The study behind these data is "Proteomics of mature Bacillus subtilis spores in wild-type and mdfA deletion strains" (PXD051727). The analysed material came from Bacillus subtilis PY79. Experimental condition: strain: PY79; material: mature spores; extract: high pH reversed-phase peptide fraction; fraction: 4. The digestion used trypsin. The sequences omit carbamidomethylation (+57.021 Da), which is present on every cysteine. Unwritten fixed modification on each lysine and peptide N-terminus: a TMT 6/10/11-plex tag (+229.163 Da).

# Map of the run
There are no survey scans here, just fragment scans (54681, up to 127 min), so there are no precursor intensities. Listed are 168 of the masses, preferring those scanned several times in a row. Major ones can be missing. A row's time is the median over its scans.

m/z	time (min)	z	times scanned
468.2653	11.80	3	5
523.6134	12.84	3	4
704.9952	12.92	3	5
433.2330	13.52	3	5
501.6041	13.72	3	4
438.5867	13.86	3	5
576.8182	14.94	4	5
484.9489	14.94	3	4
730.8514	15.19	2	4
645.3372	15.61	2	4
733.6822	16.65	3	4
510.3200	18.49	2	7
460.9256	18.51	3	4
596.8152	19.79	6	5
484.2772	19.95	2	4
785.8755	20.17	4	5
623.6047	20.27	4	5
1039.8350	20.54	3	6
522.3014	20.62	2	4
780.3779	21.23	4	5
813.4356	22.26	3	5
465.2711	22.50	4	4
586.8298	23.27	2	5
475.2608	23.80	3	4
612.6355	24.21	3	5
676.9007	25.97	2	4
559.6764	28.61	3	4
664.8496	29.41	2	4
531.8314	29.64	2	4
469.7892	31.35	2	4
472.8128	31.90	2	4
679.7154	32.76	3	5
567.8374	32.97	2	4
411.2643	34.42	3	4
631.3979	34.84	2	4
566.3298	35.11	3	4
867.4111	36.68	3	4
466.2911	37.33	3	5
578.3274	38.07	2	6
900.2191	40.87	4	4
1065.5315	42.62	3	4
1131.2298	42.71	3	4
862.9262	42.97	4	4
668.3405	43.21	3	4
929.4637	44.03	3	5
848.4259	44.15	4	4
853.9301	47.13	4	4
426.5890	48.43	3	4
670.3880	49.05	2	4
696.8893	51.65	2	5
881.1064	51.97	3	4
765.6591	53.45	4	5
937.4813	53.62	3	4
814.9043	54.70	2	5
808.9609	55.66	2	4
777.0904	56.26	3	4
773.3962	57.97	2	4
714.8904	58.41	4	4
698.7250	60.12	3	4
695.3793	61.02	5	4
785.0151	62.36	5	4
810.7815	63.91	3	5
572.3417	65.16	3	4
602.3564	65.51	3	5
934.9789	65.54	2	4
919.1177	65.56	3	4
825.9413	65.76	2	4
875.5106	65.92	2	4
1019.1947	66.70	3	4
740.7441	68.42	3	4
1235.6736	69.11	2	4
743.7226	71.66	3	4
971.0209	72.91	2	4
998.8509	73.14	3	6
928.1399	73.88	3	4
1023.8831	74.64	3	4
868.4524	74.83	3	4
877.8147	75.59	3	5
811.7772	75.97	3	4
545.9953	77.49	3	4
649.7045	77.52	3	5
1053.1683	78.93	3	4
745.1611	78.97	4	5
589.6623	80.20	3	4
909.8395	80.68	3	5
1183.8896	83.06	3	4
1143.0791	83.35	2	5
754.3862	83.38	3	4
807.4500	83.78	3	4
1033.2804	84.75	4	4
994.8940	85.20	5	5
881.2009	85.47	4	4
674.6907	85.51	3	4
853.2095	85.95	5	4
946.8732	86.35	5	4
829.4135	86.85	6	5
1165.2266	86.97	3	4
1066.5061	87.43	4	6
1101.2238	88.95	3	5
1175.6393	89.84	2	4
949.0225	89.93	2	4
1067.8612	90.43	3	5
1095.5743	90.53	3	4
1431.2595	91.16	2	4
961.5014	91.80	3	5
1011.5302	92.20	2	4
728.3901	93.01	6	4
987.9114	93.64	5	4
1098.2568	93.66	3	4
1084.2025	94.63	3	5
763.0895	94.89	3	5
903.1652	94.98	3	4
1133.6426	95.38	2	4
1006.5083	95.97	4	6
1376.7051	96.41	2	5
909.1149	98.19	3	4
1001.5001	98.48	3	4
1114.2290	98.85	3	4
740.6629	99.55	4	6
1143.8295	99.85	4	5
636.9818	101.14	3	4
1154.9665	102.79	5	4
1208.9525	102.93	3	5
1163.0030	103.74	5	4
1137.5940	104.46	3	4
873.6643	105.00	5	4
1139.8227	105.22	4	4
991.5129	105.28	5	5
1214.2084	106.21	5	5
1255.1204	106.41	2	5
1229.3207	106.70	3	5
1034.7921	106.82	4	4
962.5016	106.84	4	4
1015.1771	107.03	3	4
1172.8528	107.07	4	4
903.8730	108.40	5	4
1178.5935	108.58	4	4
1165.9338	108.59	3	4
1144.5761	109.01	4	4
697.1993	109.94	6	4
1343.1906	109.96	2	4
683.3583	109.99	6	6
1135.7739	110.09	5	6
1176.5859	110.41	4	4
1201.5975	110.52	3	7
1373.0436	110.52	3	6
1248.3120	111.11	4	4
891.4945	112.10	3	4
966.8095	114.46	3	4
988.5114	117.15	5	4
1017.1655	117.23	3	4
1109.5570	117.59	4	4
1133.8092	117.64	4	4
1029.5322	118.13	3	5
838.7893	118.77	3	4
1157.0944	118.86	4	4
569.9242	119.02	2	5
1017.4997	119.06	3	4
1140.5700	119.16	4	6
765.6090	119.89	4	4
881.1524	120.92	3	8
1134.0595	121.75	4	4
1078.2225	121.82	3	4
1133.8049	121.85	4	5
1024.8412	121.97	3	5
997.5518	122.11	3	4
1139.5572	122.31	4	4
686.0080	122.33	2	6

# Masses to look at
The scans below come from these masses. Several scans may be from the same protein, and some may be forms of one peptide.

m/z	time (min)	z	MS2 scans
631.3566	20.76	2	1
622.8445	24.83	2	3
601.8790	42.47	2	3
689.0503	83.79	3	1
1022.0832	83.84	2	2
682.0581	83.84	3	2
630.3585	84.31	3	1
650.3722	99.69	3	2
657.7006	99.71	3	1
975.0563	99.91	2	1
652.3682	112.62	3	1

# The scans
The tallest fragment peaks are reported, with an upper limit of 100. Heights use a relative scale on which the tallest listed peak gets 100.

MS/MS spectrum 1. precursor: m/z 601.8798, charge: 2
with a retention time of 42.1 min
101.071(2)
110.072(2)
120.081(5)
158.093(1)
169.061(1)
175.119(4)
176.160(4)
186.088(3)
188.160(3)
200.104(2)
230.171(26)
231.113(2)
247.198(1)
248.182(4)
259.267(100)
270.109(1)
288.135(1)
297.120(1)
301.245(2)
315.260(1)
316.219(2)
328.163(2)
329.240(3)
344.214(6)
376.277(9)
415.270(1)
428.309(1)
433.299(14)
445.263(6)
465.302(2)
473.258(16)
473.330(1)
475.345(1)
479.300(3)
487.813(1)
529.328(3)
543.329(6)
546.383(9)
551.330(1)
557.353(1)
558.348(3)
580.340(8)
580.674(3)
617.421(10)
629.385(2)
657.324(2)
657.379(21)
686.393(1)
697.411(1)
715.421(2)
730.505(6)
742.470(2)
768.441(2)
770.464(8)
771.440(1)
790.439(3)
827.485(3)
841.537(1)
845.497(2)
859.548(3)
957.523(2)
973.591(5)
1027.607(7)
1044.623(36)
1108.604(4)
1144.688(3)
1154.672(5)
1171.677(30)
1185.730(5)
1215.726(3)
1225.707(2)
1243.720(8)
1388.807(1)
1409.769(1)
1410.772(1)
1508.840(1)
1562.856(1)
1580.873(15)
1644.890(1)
Ranked matches:
* NELAIGK (almost certain)
Peak annotations:
- 230.17: cleaved tag
- 657.38: b4
- 473.26: b2
- 433.30: y2
- 617.42: y4
- 376.28: y1
- 546.38: y3
- 770.46: b5
- 730.51: y5
- 344.21: b1
- 445.26: a2
- 859.55: y6
- 827.49: b6
- 558.35: a3
- 629.39: a4
- 316.22: a1
- 742.47: a5
- 841.54: y6-18

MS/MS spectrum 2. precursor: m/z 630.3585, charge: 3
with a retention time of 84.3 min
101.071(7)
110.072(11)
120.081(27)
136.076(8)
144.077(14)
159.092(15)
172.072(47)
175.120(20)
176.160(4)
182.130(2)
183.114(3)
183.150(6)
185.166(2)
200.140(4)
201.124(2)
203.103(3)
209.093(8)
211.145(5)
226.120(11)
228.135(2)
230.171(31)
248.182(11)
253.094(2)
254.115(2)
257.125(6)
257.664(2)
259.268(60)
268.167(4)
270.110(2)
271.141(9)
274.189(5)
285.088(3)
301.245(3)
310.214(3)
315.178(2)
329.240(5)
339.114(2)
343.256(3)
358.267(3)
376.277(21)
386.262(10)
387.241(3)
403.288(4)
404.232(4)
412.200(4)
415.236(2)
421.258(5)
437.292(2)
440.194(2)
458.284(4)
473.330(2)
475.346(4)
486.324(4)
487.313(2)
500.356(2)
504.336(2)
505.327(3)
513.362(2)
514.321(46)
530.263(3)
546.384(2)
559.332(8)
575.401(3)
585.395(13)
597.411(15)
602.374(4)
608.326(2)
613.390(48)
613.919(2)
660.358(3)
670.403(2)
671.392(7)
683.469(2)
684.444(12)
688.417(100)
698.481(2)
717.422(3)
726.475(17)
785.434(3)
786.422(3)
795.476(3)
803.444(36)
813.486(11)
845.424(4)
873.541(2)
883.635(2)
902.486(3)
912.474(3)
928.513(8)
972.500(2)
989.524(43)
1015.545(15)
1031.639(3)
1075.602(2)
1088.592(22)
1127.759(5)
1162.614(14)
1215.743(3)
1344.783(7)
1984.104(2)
Ranked matches:
* GVQVIFSDESPIVIR at M+1 (highly likely)
Peak annotations:
- 613.39: b4
- 514.32: b3
- 230.17: cleaved tag
- 120.08: Imm-F
- 175.12: y1
- 726.48: b5
- 1015.55: y9
- 597.41: y5
- 1162.61: y10
- 585.40: a4
- 684.44: y6
- 813.49: y7
- 386.26: b2
- 928.51: y8
- 101.07: Imm-Q
- 486.32: a3
- 795.48: y7-18
- 358.27: a2
- 310.21: PIV internal
- 698.48: a5
- 500.36: y4
- 873.54: b6
- 1075.60: b8

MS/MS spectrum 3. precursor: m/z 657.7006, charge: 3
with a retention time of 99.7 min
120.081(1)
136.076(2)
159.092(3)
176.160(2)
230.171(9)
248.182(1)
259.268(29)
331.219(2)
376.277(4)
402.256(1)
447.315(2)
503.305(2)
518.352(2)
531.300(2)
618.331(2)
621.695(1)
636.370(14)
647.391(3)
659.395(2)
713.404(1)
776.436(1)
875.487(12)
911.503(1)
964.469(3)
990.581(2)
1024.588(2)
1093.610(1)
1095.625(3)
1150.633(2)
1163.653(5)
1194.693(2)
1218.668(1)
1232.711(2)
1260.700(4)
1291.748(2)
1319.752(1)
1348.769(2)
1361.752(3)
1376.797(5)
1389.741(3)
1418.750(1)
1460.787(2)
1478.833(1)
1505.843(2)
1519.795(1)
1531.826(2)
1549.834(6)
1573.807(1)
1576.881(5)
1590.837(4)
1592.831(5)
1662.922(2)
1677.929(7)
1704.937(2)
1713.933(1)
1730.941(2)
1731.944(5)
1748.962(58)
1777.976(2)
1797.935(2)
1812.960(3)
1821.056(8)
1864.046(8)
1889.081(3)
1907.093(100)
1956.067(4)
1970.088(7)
Ranked matches:
* TAEM[Oxidation]VVAIIEEAAK + a sodium ion in place of a proton (+21.982 Da) (site open) (about even)
Peak annotations:
- 636.37: prec-64^3+
- 230.17: cleaved tag
- 1576.88: y13-64
- 1376.80: y11-64
- 1260.70: b10-64
- 376.28: y1
- 1095.63: y8
- 647.39: y4
- 1389.74: b11-64
- 1505.84: y12-64
- 518.35: y3
- 503.31: a3
- 531.30: b3
- 1460.79: b12-64
- 1194.69: y9
- 331.22: b1
- 447.32: y2
- 1024.59: y7
- 1531.83: b13-64
- 911.50: y6
- 402.26: b2
- 713.40: b5-64

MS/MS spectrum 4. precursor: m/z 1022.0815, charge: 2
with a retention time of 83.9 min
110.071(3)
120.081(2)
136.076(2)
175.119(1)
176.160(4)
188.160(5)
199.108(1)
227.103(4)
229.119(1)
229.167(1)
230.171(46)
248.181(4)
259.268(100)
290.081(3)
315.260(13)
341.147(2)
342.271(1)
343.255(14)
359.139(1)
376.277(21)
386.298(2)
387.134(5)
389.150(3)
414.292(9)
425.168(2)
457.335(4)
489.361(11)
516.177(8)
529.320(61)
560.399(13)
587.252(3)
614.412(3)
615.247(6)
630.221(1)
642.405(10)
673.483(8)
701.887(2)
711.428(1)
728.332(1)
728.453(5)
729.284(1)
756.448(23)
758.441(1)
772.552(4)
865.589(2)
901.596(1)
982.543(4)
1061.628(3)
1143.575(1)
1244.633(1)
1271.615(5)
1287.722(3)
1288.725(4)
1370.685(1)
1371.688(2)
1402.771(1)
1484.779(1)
Ranked matches:
* IADINPECEVIALK (almost certain)
Peak annotations:
- 529.32: b3
- 230.17: cleaved tag
- 756.45: b5
- 376.28: y1
- 343.26: b1
- 315.26: a1
- 560.40: y3
- 489.36: y2
- 642.41: b4
- 414.29: b2
- 673.48: y4
- 516.18: PECE internal
- 615.25: PECEV internal
- 1271.62: b9
- 387.13: PEC internal
- 728.45: a5
- 772.55: y5
- 227.10: PE internal
- 982.54: b7
- 1288.73: y9 isotope
- 290.08: EC internal
- 614.41: a4
- 389.15: CEV internal
- 1287.72: y9
- 1061.63: y7
- 1371.69: b10 isotope
- 386.30: a2
- 341.15: NPE internal
- 1370.69: b10
- 901.60: y6
- 199.11: PE-28 internal
- 728.33: PECEVI internal
- 229.12: DI internal

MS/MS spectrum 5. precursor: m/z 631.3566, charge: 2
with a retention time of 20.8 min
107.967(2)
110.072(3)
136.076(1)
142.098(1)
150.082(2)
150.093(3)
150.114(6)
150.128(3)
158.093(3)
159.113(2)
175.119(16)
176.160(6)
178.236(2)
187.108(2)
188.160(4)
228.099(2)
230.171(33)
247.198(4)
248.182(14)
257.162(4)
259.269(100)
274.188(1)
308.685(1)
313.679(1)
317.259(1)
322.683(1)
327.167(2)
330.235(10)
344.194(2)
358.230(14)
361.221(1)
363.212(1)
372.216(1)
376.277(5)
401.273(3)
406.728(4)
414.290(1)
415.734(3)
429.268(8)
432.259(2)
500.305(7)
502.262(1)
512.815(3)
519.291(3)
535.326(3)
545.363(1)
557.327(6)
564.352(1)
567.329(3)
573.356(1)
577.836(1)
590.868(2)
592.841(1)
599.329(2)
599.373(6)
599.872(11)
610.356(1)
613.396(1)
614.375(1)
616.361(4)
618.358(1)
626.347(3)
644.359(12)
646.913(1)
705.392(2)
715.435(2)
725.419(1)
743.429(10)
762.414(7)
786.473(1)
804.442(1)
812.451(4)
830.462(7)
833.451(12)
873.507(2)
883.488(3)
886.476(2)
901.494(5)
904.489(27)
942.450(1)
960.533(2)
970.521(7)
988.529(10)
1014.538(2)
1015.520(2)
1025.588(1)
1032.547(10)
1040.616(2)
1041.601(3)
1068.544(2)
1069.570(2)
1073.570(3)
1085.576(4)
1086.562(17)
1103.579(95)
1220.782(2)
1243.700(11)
Ranked matches:
* QAAGSVSASVR (almost certain)
Peak annotations:
- 230.17: cleaved tag
- 904.49: y10
- 175.12: y1
- 358.23: b1
- 644.36: b5
- 833.45: y9
- 743.43: b6
- 330.24: a1
- 988.53: b9
- 429.27: b2
- 830.46: b7
- 970.52: b9-18
- 762.41: y8
- 500.31: b3
- 557.33: b4
- 901.49: b8
- 812.45: b7-18
- 616.36: a5
- 257.16: y2-17
- 626.35: b5-18
- 158.09: y1-17
- 401.27: a2
- 519.29: y5
- 883.49: b8-18
- 344.19: y3-17
- 715.44: a6
- 960.53: a9
- 873.51: a8
- 705.39: y7
- 432.26: y4
- 886.48: y10-18
- 274.19: y2
- 618.36: y6
- 361.22: y3
- 502.26: y5-17
- 725.42: b6-18

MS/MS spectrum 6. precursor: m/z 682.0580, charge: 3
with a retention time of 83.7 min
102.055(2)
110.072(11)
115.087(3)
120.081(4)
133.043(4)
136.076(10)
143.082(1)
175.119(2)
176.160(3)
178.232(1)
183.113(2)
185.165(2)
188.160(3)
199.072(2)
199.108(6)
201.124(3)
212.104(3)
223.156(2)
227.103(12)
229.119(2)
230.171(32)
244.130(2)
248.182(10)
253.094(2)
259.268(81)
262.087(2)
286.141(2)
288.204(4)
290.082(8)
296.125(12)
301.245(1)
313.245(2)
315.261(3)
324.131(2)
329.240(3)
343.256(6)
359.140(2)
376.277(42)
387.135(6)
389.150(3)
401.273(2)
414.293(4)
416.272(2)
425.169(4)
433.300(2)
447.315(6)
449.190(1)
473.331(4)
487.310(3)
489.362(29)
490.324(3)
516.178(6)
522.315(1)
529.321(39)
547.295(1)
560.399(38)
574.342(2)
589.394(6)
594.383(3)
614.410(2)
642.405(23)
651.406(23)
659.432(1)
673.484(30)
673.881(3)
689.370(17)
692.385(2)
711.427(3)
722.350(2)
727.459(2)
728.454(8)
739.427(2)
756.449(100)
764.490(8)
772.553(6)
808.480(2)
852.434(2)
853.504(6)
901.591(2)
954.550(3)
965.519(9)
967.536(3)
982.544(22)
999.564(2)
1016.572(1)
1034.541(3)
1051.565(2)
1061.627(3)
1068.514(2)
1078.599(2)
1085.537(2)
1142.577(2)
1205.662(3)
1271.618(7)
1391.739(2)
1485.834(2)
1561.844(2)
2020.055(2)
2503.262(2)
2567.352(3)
Ranked matches:
* IADINPECEVIALK at M+1 (almost certain)
Peak annotations:
- 756.45: b5
- 376.28: y1
- 529.32: b3
- 560.40: y3
- 230.17: cleaved tag
- 673.48: y4
- 489.36: y2
- 642.41: b4
- 982.54: b7
- 227.10: PE internal
- 965.52: b7-17
- 728.45: a5
- 290.08: EC internal
- 1271.62: b9
- 343.26: b1
- 199.11: PE-28 internal
- 516.18: PECE internal
- 772.55: y5
- 387.14: PEC internal
- 853.50: b6
- 414.29: b2
- 133.04: Imm-C(cam)
- 315.26: a1
- 389.15: CEV internal
- 1061.63: y7
- 954.55: a7
- 201.12: DI-28 internal
- 212.10: NP internal
- 262.09: EC-28 internal
- 739.43: b5-17
- 614.41: a4
- 692.39: y10-18^2+
- 901.59: y6
- 102.06: Imm-E
- 229.12: DI internal
- 1142.58: b8
- 522.32: y7-18^2+

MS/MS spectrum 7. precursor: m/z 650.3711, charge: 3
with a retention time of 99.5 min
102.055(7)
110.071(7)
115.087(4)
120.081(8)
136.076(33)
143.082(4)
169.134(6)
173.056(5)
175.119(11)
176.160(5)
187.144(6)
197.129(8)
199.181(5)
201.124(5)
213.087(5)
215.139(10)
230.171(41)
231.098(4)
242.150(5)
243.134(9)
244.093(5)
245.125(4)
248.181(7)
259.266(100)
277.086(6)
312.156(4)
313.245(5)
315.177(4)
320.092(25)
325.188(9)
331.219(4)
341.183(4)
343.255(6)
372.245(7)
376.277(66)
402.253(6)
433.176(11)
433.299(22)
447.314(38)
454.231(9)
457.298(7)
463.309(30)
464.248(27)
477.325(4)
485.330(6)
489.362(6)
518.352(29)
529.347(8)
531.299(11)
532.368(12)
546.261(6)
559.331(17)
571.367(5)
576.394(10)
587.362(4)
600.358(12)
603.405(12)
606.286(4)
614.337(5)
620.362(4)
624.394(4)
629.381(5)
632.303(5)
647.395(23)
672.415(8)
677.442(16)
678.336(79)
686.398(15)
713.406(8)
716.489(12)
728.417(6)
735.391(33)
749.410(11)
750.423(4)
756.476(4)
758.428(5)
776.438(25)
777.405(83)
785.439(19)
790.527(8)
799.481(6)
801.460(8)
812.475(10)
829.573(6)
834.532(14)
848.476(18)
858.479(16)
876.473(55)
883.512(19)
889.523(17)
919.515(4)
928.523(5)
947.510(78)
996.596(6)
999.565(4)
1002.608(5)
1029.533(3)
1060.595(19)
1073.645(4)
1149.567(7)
Ranked matches:
* TAEM[Oxidation]VVAIIEEAAK (almost certain)
Peak annotations:
- 777.41: b5
- 678.34: b4
- 947.51: b7
- 376.28: y1
- 876.47: b6
- 230.17: cleaved tag
- 447.31: y2
- 518.35: y3
- 776.44: y5
- 647.40: y4
- 1060.60: b8
- 883.51: b7-64
- 848.48: a6
- 889.52: y6
- 531.30: b3
- 749.41: a5
- 812.48: b6-64
- 713.41: b5-64
- 102.06: Imm-E
- 402.25: b2
- 996.60: b8-64
- 614.34: b4-64
- 629.38: y4-18
- 1002.61: y7
- 758.43: y5-18
- 1073.65: y8
- 331.22: b1
- 919.52: a7

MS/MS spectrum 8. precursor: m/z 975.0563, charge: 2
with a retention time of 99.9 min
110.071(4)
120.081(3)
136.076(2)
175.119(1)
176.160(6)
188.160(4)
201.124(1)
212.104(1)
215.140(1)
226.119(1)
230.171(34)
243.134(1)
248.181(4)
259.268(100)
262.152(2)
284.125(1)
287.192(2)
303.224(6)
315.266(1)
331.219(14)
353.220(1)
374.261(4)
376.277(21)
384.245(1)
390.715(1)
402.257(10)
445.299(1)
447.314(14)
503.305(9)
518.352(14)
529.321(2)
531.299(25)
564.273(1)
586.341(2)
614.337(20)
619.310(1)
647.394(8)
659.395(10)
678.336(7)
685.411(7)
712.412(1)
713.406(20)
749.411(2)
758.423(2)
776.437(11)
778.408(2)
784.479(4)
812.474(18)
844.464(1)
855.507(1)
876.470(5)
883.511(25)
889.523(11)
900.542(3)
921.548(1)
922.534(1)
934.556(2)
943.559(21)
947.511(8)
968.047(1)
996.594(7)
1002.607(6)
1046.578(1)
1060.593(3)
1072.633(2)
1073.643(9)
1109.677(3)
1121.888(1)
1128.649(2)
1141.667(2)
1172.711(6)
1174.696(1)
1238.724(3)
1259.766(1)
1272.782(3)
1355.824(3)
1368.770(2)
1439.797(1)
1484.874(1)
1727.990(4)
Same neutral mass as scan 7, in a different charge state and at about the same time. Shared peaks include that scan's y1, y2, y3, y4, y5, y6, y7 and y8.
Ranked matches:
* TAEM[Oxidation]VVAIIEEAAK (almost certain)
Peak annotations:
- 230.17: cleaved tag
- 531.30: b3
- 883.51: b7-64
- 376.28: y1
- 713.41: b5-64
- 614.34: b4-64
- 812.47: b6-64
- 518.35: y3
- 331.22: b1
- 447.31: y2
- 889.52: y6
- 776.44: y5
- 402.26: b2
- 1073.64: y8
- 503.31: a3
- 947.51: b7
- 647.39: y4
- 678.34: b4
- 996.59: b8-64
- 1172.71: y9
- 303.22: a1
- 1002.61: y7
- 876.47: b6
- 374.26: a2
- 1238.72: b10-64
- 1060.59: b8
- 1109.68: b9-64
- 758.42: y5-18
- 384.25: b2-18

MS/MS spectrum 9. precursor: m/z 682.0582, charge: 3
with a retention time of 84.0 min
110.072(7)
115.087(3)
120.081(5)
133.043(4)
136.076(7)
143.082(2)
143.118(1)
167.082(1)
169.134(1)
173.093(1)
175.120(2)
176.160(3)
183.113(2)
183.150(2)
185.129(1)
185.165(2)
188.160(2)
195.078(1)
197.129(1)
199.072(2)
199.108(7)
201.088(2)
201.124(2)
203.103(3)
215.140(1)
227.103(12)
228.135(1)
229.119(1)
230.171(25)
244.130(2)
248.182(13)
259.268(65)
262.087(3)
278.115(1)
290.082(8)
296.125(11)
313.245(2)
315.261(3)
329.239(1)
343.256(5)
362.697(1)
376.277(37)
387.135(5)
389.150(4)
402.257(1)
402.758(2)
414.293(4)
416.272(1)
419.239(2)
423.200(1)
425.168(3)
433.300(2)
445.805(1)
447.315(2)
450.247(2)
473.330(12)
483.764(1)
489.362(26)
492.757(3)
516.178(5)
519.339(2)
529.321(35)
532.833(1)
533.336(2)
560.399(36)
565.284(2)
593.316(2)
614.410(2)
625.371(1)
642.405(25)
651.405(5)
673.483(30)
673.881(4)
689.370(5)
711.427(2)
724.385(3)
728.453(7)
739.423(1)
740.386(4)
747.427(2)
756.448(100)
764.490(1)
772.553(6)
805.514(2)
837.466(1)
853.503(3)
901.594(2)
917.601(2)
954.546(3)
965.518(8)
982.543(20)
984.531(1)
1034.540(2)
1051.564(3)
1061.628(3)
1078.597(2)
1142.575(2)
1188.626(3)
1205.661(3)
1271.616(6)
Ranked matches:
* IADINPECEVIALK at M+1 (almost certain)
Peak annotations:
- 756.45: b5
- 376.28: y1
- 560.40: y3
- 529.32: b3
- 673.48: y4
- 489.36: y2
- 642.41: b4
- 230.17: cleaved tag
- 982.54: b7
- 227.10: PE internal
- 290.08: EC internal
- 965.52: b7-17
- 728.45: a5
- 199.11: PE-28 internal
- 1271.62: b9
- 772.55: y5
- 343.26: b1
- 387.14: PEC internal
- 516.18: PECE internal
- 414.29: b2
- 389.15: CEV internal
- 133.04: Imm-C(cam)
- 1061.63: y7
- 853.50: b6
- 954.55: a7
- 315.26: a1
- 262.09: EC-28 internal
- 1142.58: b8
- 201.12: DI-28 internal
- 901.59: y6
- 614.41: a4
- 229.12: DI internal
- 739.42: b5-17
- 185.13: IA internal
- 228.14: IN internal

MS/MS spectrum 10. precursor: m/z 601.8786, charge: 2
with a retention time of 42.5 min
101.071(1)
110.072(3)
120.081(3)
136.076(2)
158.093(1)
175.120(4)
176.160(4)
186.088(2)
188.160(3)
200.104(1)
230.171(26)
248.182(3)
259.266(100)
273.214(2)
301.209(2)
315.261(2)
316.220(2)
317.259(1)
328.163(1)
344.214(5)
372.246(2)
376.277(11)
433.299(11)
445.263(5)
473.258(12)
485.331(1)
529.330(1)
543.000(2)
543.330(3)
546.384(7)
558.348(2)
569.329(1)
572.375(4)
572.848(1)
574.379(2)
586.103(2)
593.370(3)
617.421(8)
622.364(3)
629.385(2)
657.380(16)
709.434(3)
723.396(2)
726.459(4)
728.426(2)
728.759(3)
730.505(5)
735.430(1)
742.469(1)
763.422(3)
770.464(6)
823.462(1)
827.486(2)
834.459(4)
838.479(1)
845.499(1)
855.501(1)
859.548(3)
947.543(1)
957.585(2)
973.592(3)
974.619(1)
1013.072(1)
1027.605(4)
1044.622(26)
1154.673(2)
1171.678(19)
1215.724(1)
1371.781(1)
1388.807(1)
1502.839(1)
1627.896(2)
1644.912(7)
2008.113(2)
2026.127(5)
Same precursor as scan 1 and at about the same time. Shared peaks include scan 1's b5, b6, y1, y2, y3, y4, y5 and y6.
Ranked matches:
* NELAIGK (almost certain)
Peak annotations:
- 230.17: cleaved tag
- 657.38: b4
- 473.26: b2
- 376.28: y1
- 433.30: y2
- 617.42: y4
- 546.38: y3
- 770.46: b5
- 730.51: y5
- 344.21: b1
- 445.26: a2
- 859.55: y6
- 593.37: prec-17^2+
- 827.49: b6
- 629.39: a4
- 558.35: a3
- 316.22: a1
- 742.47: a5
Another precursor seems to contribute: AAIDYAIEHGRK (3+, m/z 601.35): b2 372.25, b3 485.33, y4 726.46, b5 763.42, b6 834.46, y5 855.50, b7 947.54

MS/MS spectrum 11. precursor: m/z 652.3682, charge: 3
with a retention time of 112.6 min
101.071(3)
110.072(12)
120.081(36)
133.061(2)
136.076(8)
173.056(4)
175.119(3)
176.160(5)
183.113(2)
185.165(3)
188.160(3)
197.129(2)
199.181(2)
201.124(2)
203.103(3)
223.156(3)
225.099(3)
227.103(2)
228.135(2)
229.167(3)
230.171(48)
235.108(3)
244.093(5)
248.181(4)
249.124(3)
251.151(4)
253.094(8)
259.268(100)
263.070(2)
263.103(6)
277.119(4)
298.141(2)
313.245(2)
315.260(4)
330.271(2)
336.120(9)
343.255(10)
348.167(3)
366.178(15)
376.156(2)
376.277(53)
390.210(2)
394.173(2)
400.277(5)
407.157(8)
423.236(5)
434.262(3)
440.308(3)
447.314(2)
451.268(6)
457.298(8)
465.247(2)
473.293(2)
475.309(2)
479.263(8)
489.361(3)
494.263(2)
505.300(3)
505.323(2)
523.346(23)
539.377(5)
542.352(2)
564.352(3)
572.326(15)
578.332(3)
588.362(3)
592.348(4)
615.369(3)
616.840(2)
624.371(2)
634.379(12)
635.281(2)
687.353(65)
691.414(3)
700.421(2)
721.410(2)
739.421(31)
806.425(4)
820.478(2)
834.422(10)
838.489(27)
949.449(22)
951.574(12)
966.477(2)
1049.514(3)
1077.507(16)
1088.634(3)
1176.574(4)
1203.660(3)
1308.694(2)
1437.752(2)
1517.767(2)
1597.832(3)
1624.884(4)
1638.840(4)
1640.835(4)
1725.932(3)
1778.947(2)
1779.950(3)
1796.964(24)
Ranked matches: not identified

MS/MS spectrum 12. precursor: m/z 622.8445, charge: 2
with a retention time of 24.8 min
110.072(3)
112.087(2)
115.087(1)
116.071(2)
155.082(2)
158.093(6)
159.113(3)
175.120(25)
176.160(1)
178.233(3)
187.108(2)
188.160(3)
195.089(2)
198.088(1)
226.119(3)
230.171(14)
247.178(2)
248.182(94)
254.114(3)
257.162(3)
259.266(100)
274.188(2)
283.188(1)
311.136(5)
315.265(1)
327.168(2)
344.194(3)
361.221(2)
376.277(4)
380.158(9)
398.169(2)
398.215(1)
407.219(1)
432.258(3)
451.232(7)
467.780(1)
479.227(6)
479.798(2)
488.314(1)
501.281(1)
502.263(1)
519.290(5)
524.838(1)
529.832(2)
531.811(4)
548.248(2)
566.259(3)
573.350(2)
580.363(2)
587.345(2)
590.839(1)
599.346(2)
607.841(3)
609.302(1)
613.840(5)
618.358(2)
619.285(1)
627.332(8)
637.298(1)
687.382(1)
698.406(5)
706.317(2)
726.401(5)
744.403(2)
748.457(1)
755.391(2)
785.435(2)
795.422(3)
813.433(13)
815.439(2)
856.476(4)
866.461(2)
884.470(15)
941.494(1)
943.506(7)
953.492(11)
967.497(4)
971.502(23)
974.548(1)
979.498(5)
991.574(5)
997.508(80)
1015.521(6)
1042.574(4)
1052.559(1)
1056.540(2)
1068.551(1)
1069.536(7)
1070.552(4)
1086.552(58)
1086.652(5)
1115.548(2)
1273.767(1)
Against scan 5, the neutral mass is about 17.02 Da lighter. Shared peaks include scan 5's y1, y2, y3, y4, y5 and y6. Moved by the same mass: that scan's b5 to 627.33, b6 to 726.40, b7 to 813.43, b8 to 884.47, b9 to 971.50.
Ranked matches:
* Q[Ammonia-loss]AAGSVSASVR (more likely than not)
Peak annotations:
- 175.12: y1
- 971.50: b9
- 884.47: b8
- 230.17: cleaved tag
- 813.43: b7
- 953.49: b9-18
- 627.33: b5
- 943.51: a9
- 158.09: y1-17
- 726.40: b6
- 519.29: y5
- 698.41: a6
- 613.84: prec-18^2+
- 856.48: a8
- 257.16: y2-17
- 795.42: b7-18
- 344.19: y3-17
- 432.26: y4
- 744.40: y8-18
- 618.36: y6
- 361.22: y3
- 274.19: y2
- 785.44: a7
- 815.44: y9-18
- 866.46: b8-18
- 112.09: Imm-R-17
- 687.38: y7-18
- 501.28: y5-18
- 1052.56: b10-18
- 502.26: y5-17

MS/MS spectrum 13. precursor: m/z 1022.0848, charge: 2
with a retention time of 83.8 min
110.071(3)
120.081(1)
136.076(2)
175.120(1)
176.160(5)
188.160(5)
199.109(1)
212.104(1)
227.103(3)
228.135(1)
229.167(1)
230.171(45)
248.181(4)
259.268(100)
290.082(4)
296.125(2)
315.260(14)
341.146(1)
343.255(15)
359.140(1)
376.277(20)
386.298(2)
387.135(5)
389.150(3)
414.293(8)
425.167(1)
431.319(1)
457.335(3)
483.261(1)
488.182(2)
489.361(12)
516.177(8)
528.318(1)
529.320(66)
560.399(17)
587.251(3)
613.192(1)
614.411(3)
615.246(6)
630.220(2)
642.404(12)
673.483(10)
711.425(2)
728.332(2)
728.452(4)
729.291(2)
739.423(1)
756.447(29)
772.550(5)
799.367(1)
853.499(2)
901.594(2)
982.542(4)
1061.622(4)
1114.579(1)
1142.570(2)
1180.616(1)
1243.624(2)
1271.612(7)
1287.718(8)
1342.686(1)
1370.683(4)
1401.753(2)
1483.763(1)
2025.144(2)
The same precursor as scan 4 and at about the same time. Shared peaks include that scan's y1, y2, y3, y4, y5, y6, y7 and y9.
Ranked matches:
* IADINPECEVIALK (almost certain)
Peak annotations:
- 529.32: b3
- 230.17: cleaved tag
- 756.45: b5
- 376.28: y1
- 560.40: y3
- 343.26: b1
- 315.26: a1
- 489.36: y2
- 642.40: b4
- 673.48: y4
- 414.29: b2
- 1287.72: y9
- 516.18: PECE internal
- 1271.61: b9
- 615.25: PECEV internal
- 772.55: y5
- 387.14: PEC internal
- 728.45: a5
- 982.54: b7
- 1061.62: y7
- 290.08: EC internal
- 1370.68: b10
- 227.10: PE internal
- 389.15: CEV internal
- 614.41: a4
- 1243.62: a9
- 1142.57: b8
- 728.33: PECEVI internal
- 386.30: a2
- 1401.75: y10
- 853.50: b6
- 901.59: y6
- 1342.69: a10
- 199.11: PE-28 internal
- 212.10: NP internal
- 1114.58: a8
- 1483.76: b11
- 228.14: IN internal
- 739.42: b5-17
- 341.15: NPE internal

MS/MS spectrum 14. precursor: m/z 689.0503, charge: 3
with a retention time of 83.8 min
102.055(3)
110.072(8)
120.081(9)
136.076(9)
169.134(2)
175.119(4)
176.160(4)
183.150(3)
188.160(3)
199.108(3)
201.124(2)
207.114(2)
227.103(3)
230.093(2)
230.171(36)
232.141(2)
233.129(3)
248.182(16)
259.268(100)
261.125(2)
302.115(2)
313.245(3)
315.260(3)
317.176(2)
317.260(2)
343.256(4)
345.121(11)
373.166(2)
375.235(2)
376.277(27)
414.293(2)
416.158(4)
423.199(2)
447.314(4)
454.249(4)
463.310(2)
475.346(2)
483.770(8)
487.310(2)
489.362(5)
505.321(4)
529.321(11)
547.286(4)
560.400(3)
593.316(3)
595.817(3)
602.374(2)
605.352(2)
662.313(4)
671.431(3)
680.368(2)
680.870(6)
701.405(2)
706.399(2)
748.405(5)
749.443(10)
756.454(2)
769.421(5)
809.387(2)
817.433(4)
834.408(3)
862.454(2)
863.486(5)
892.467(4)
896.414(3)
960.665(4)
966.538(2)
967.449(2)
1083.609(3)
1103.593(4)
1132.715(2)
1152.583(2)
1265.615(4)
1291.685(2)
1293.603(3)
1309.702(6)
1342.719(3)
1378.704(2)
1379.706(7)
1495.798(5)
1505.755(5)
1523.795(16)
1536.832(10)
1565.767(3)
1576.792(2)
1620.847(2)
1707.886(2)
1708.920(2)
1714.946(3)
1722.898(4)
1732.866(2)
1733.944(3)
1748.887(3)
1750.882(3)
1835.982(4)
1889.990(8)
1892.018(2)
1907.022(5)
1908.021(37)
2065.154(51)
Relative to scan 13, this peptide measures about 21.97 Da heavier. Recurring here: scan 13's b1, b2, b3, b5, y1, y2 and y3. Shifted by that mass: that scan's b9 to 1293.60, b11 to 1505.76, y7 to 1083.61, y9 to 1309.70.
Ranked matches:
* IADINPECEVIALK with a sodium ion in place of a proton (+21.982 Da) (unlocalised) (highly likely)
Peak annotations:
- 2065.15: prec
- 230.17: cleaved tag
- 376.28: y1
- 529.32: b3
- 1536.83: y11
- 1309.70: y9
- 1505.76: b11
- 489.36: y2
- 817.43: y12-18^2+
- 1722.90: y13
- 343.26: b1
- 315.26: a1
- 1083.61: y7
- 102.06: Imm-E
- 560.40: y3
- 1293.60: b9
- 1576.79: b12
- 756.45: b5
- 414.29: b2
- 1291.69: y9-18

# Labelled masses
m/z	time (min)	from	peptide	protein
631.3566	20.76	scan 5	QAAGSVSASVR	ytxG
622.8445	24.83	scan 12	Q[Ammonia-loss]AAGSVSASVR (uncertain)	ytxG, if the peptide is right
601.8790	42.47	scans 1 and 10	NELAIGK	tcdA
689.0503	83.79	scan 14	IADINPECEVIALK, carrying a sodium ion in place of a proton (+21.982 Da) at an undetermined site	tcdA
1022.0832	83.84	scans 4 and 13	IADINPECEVIALK	tcdA
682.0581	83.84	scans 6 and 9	IADINPECEVIALK at M+1	tcdA
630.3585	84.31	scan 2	GVQVIFSDESPIVIR at M+1	tcdA
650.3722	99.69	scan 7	TAEM[Oxidation]VVAIIEEAAK	yqjE
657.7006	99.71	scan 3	TAEM[Oxidation]VVAIIEEAAK, carrying a sodium ion in place of a proton (+21.982 Da) at an undetermined site (only a guess)	yqjE, if the peptide is right
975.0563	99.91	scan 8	TAEM[Oxidation]VVAIIEEAAK	yqjE
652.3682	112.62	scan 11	unassigned	-

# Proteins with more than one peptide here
- Scans 1, 2, 4, 6, 9, 10, 13 and 14: 3 peptides of tRNA threonylcarbamoyladenosine dehydratase (tcdA, O32037). These scans cover residues 8-14, 85-98 and 185-199 of its 254 residues.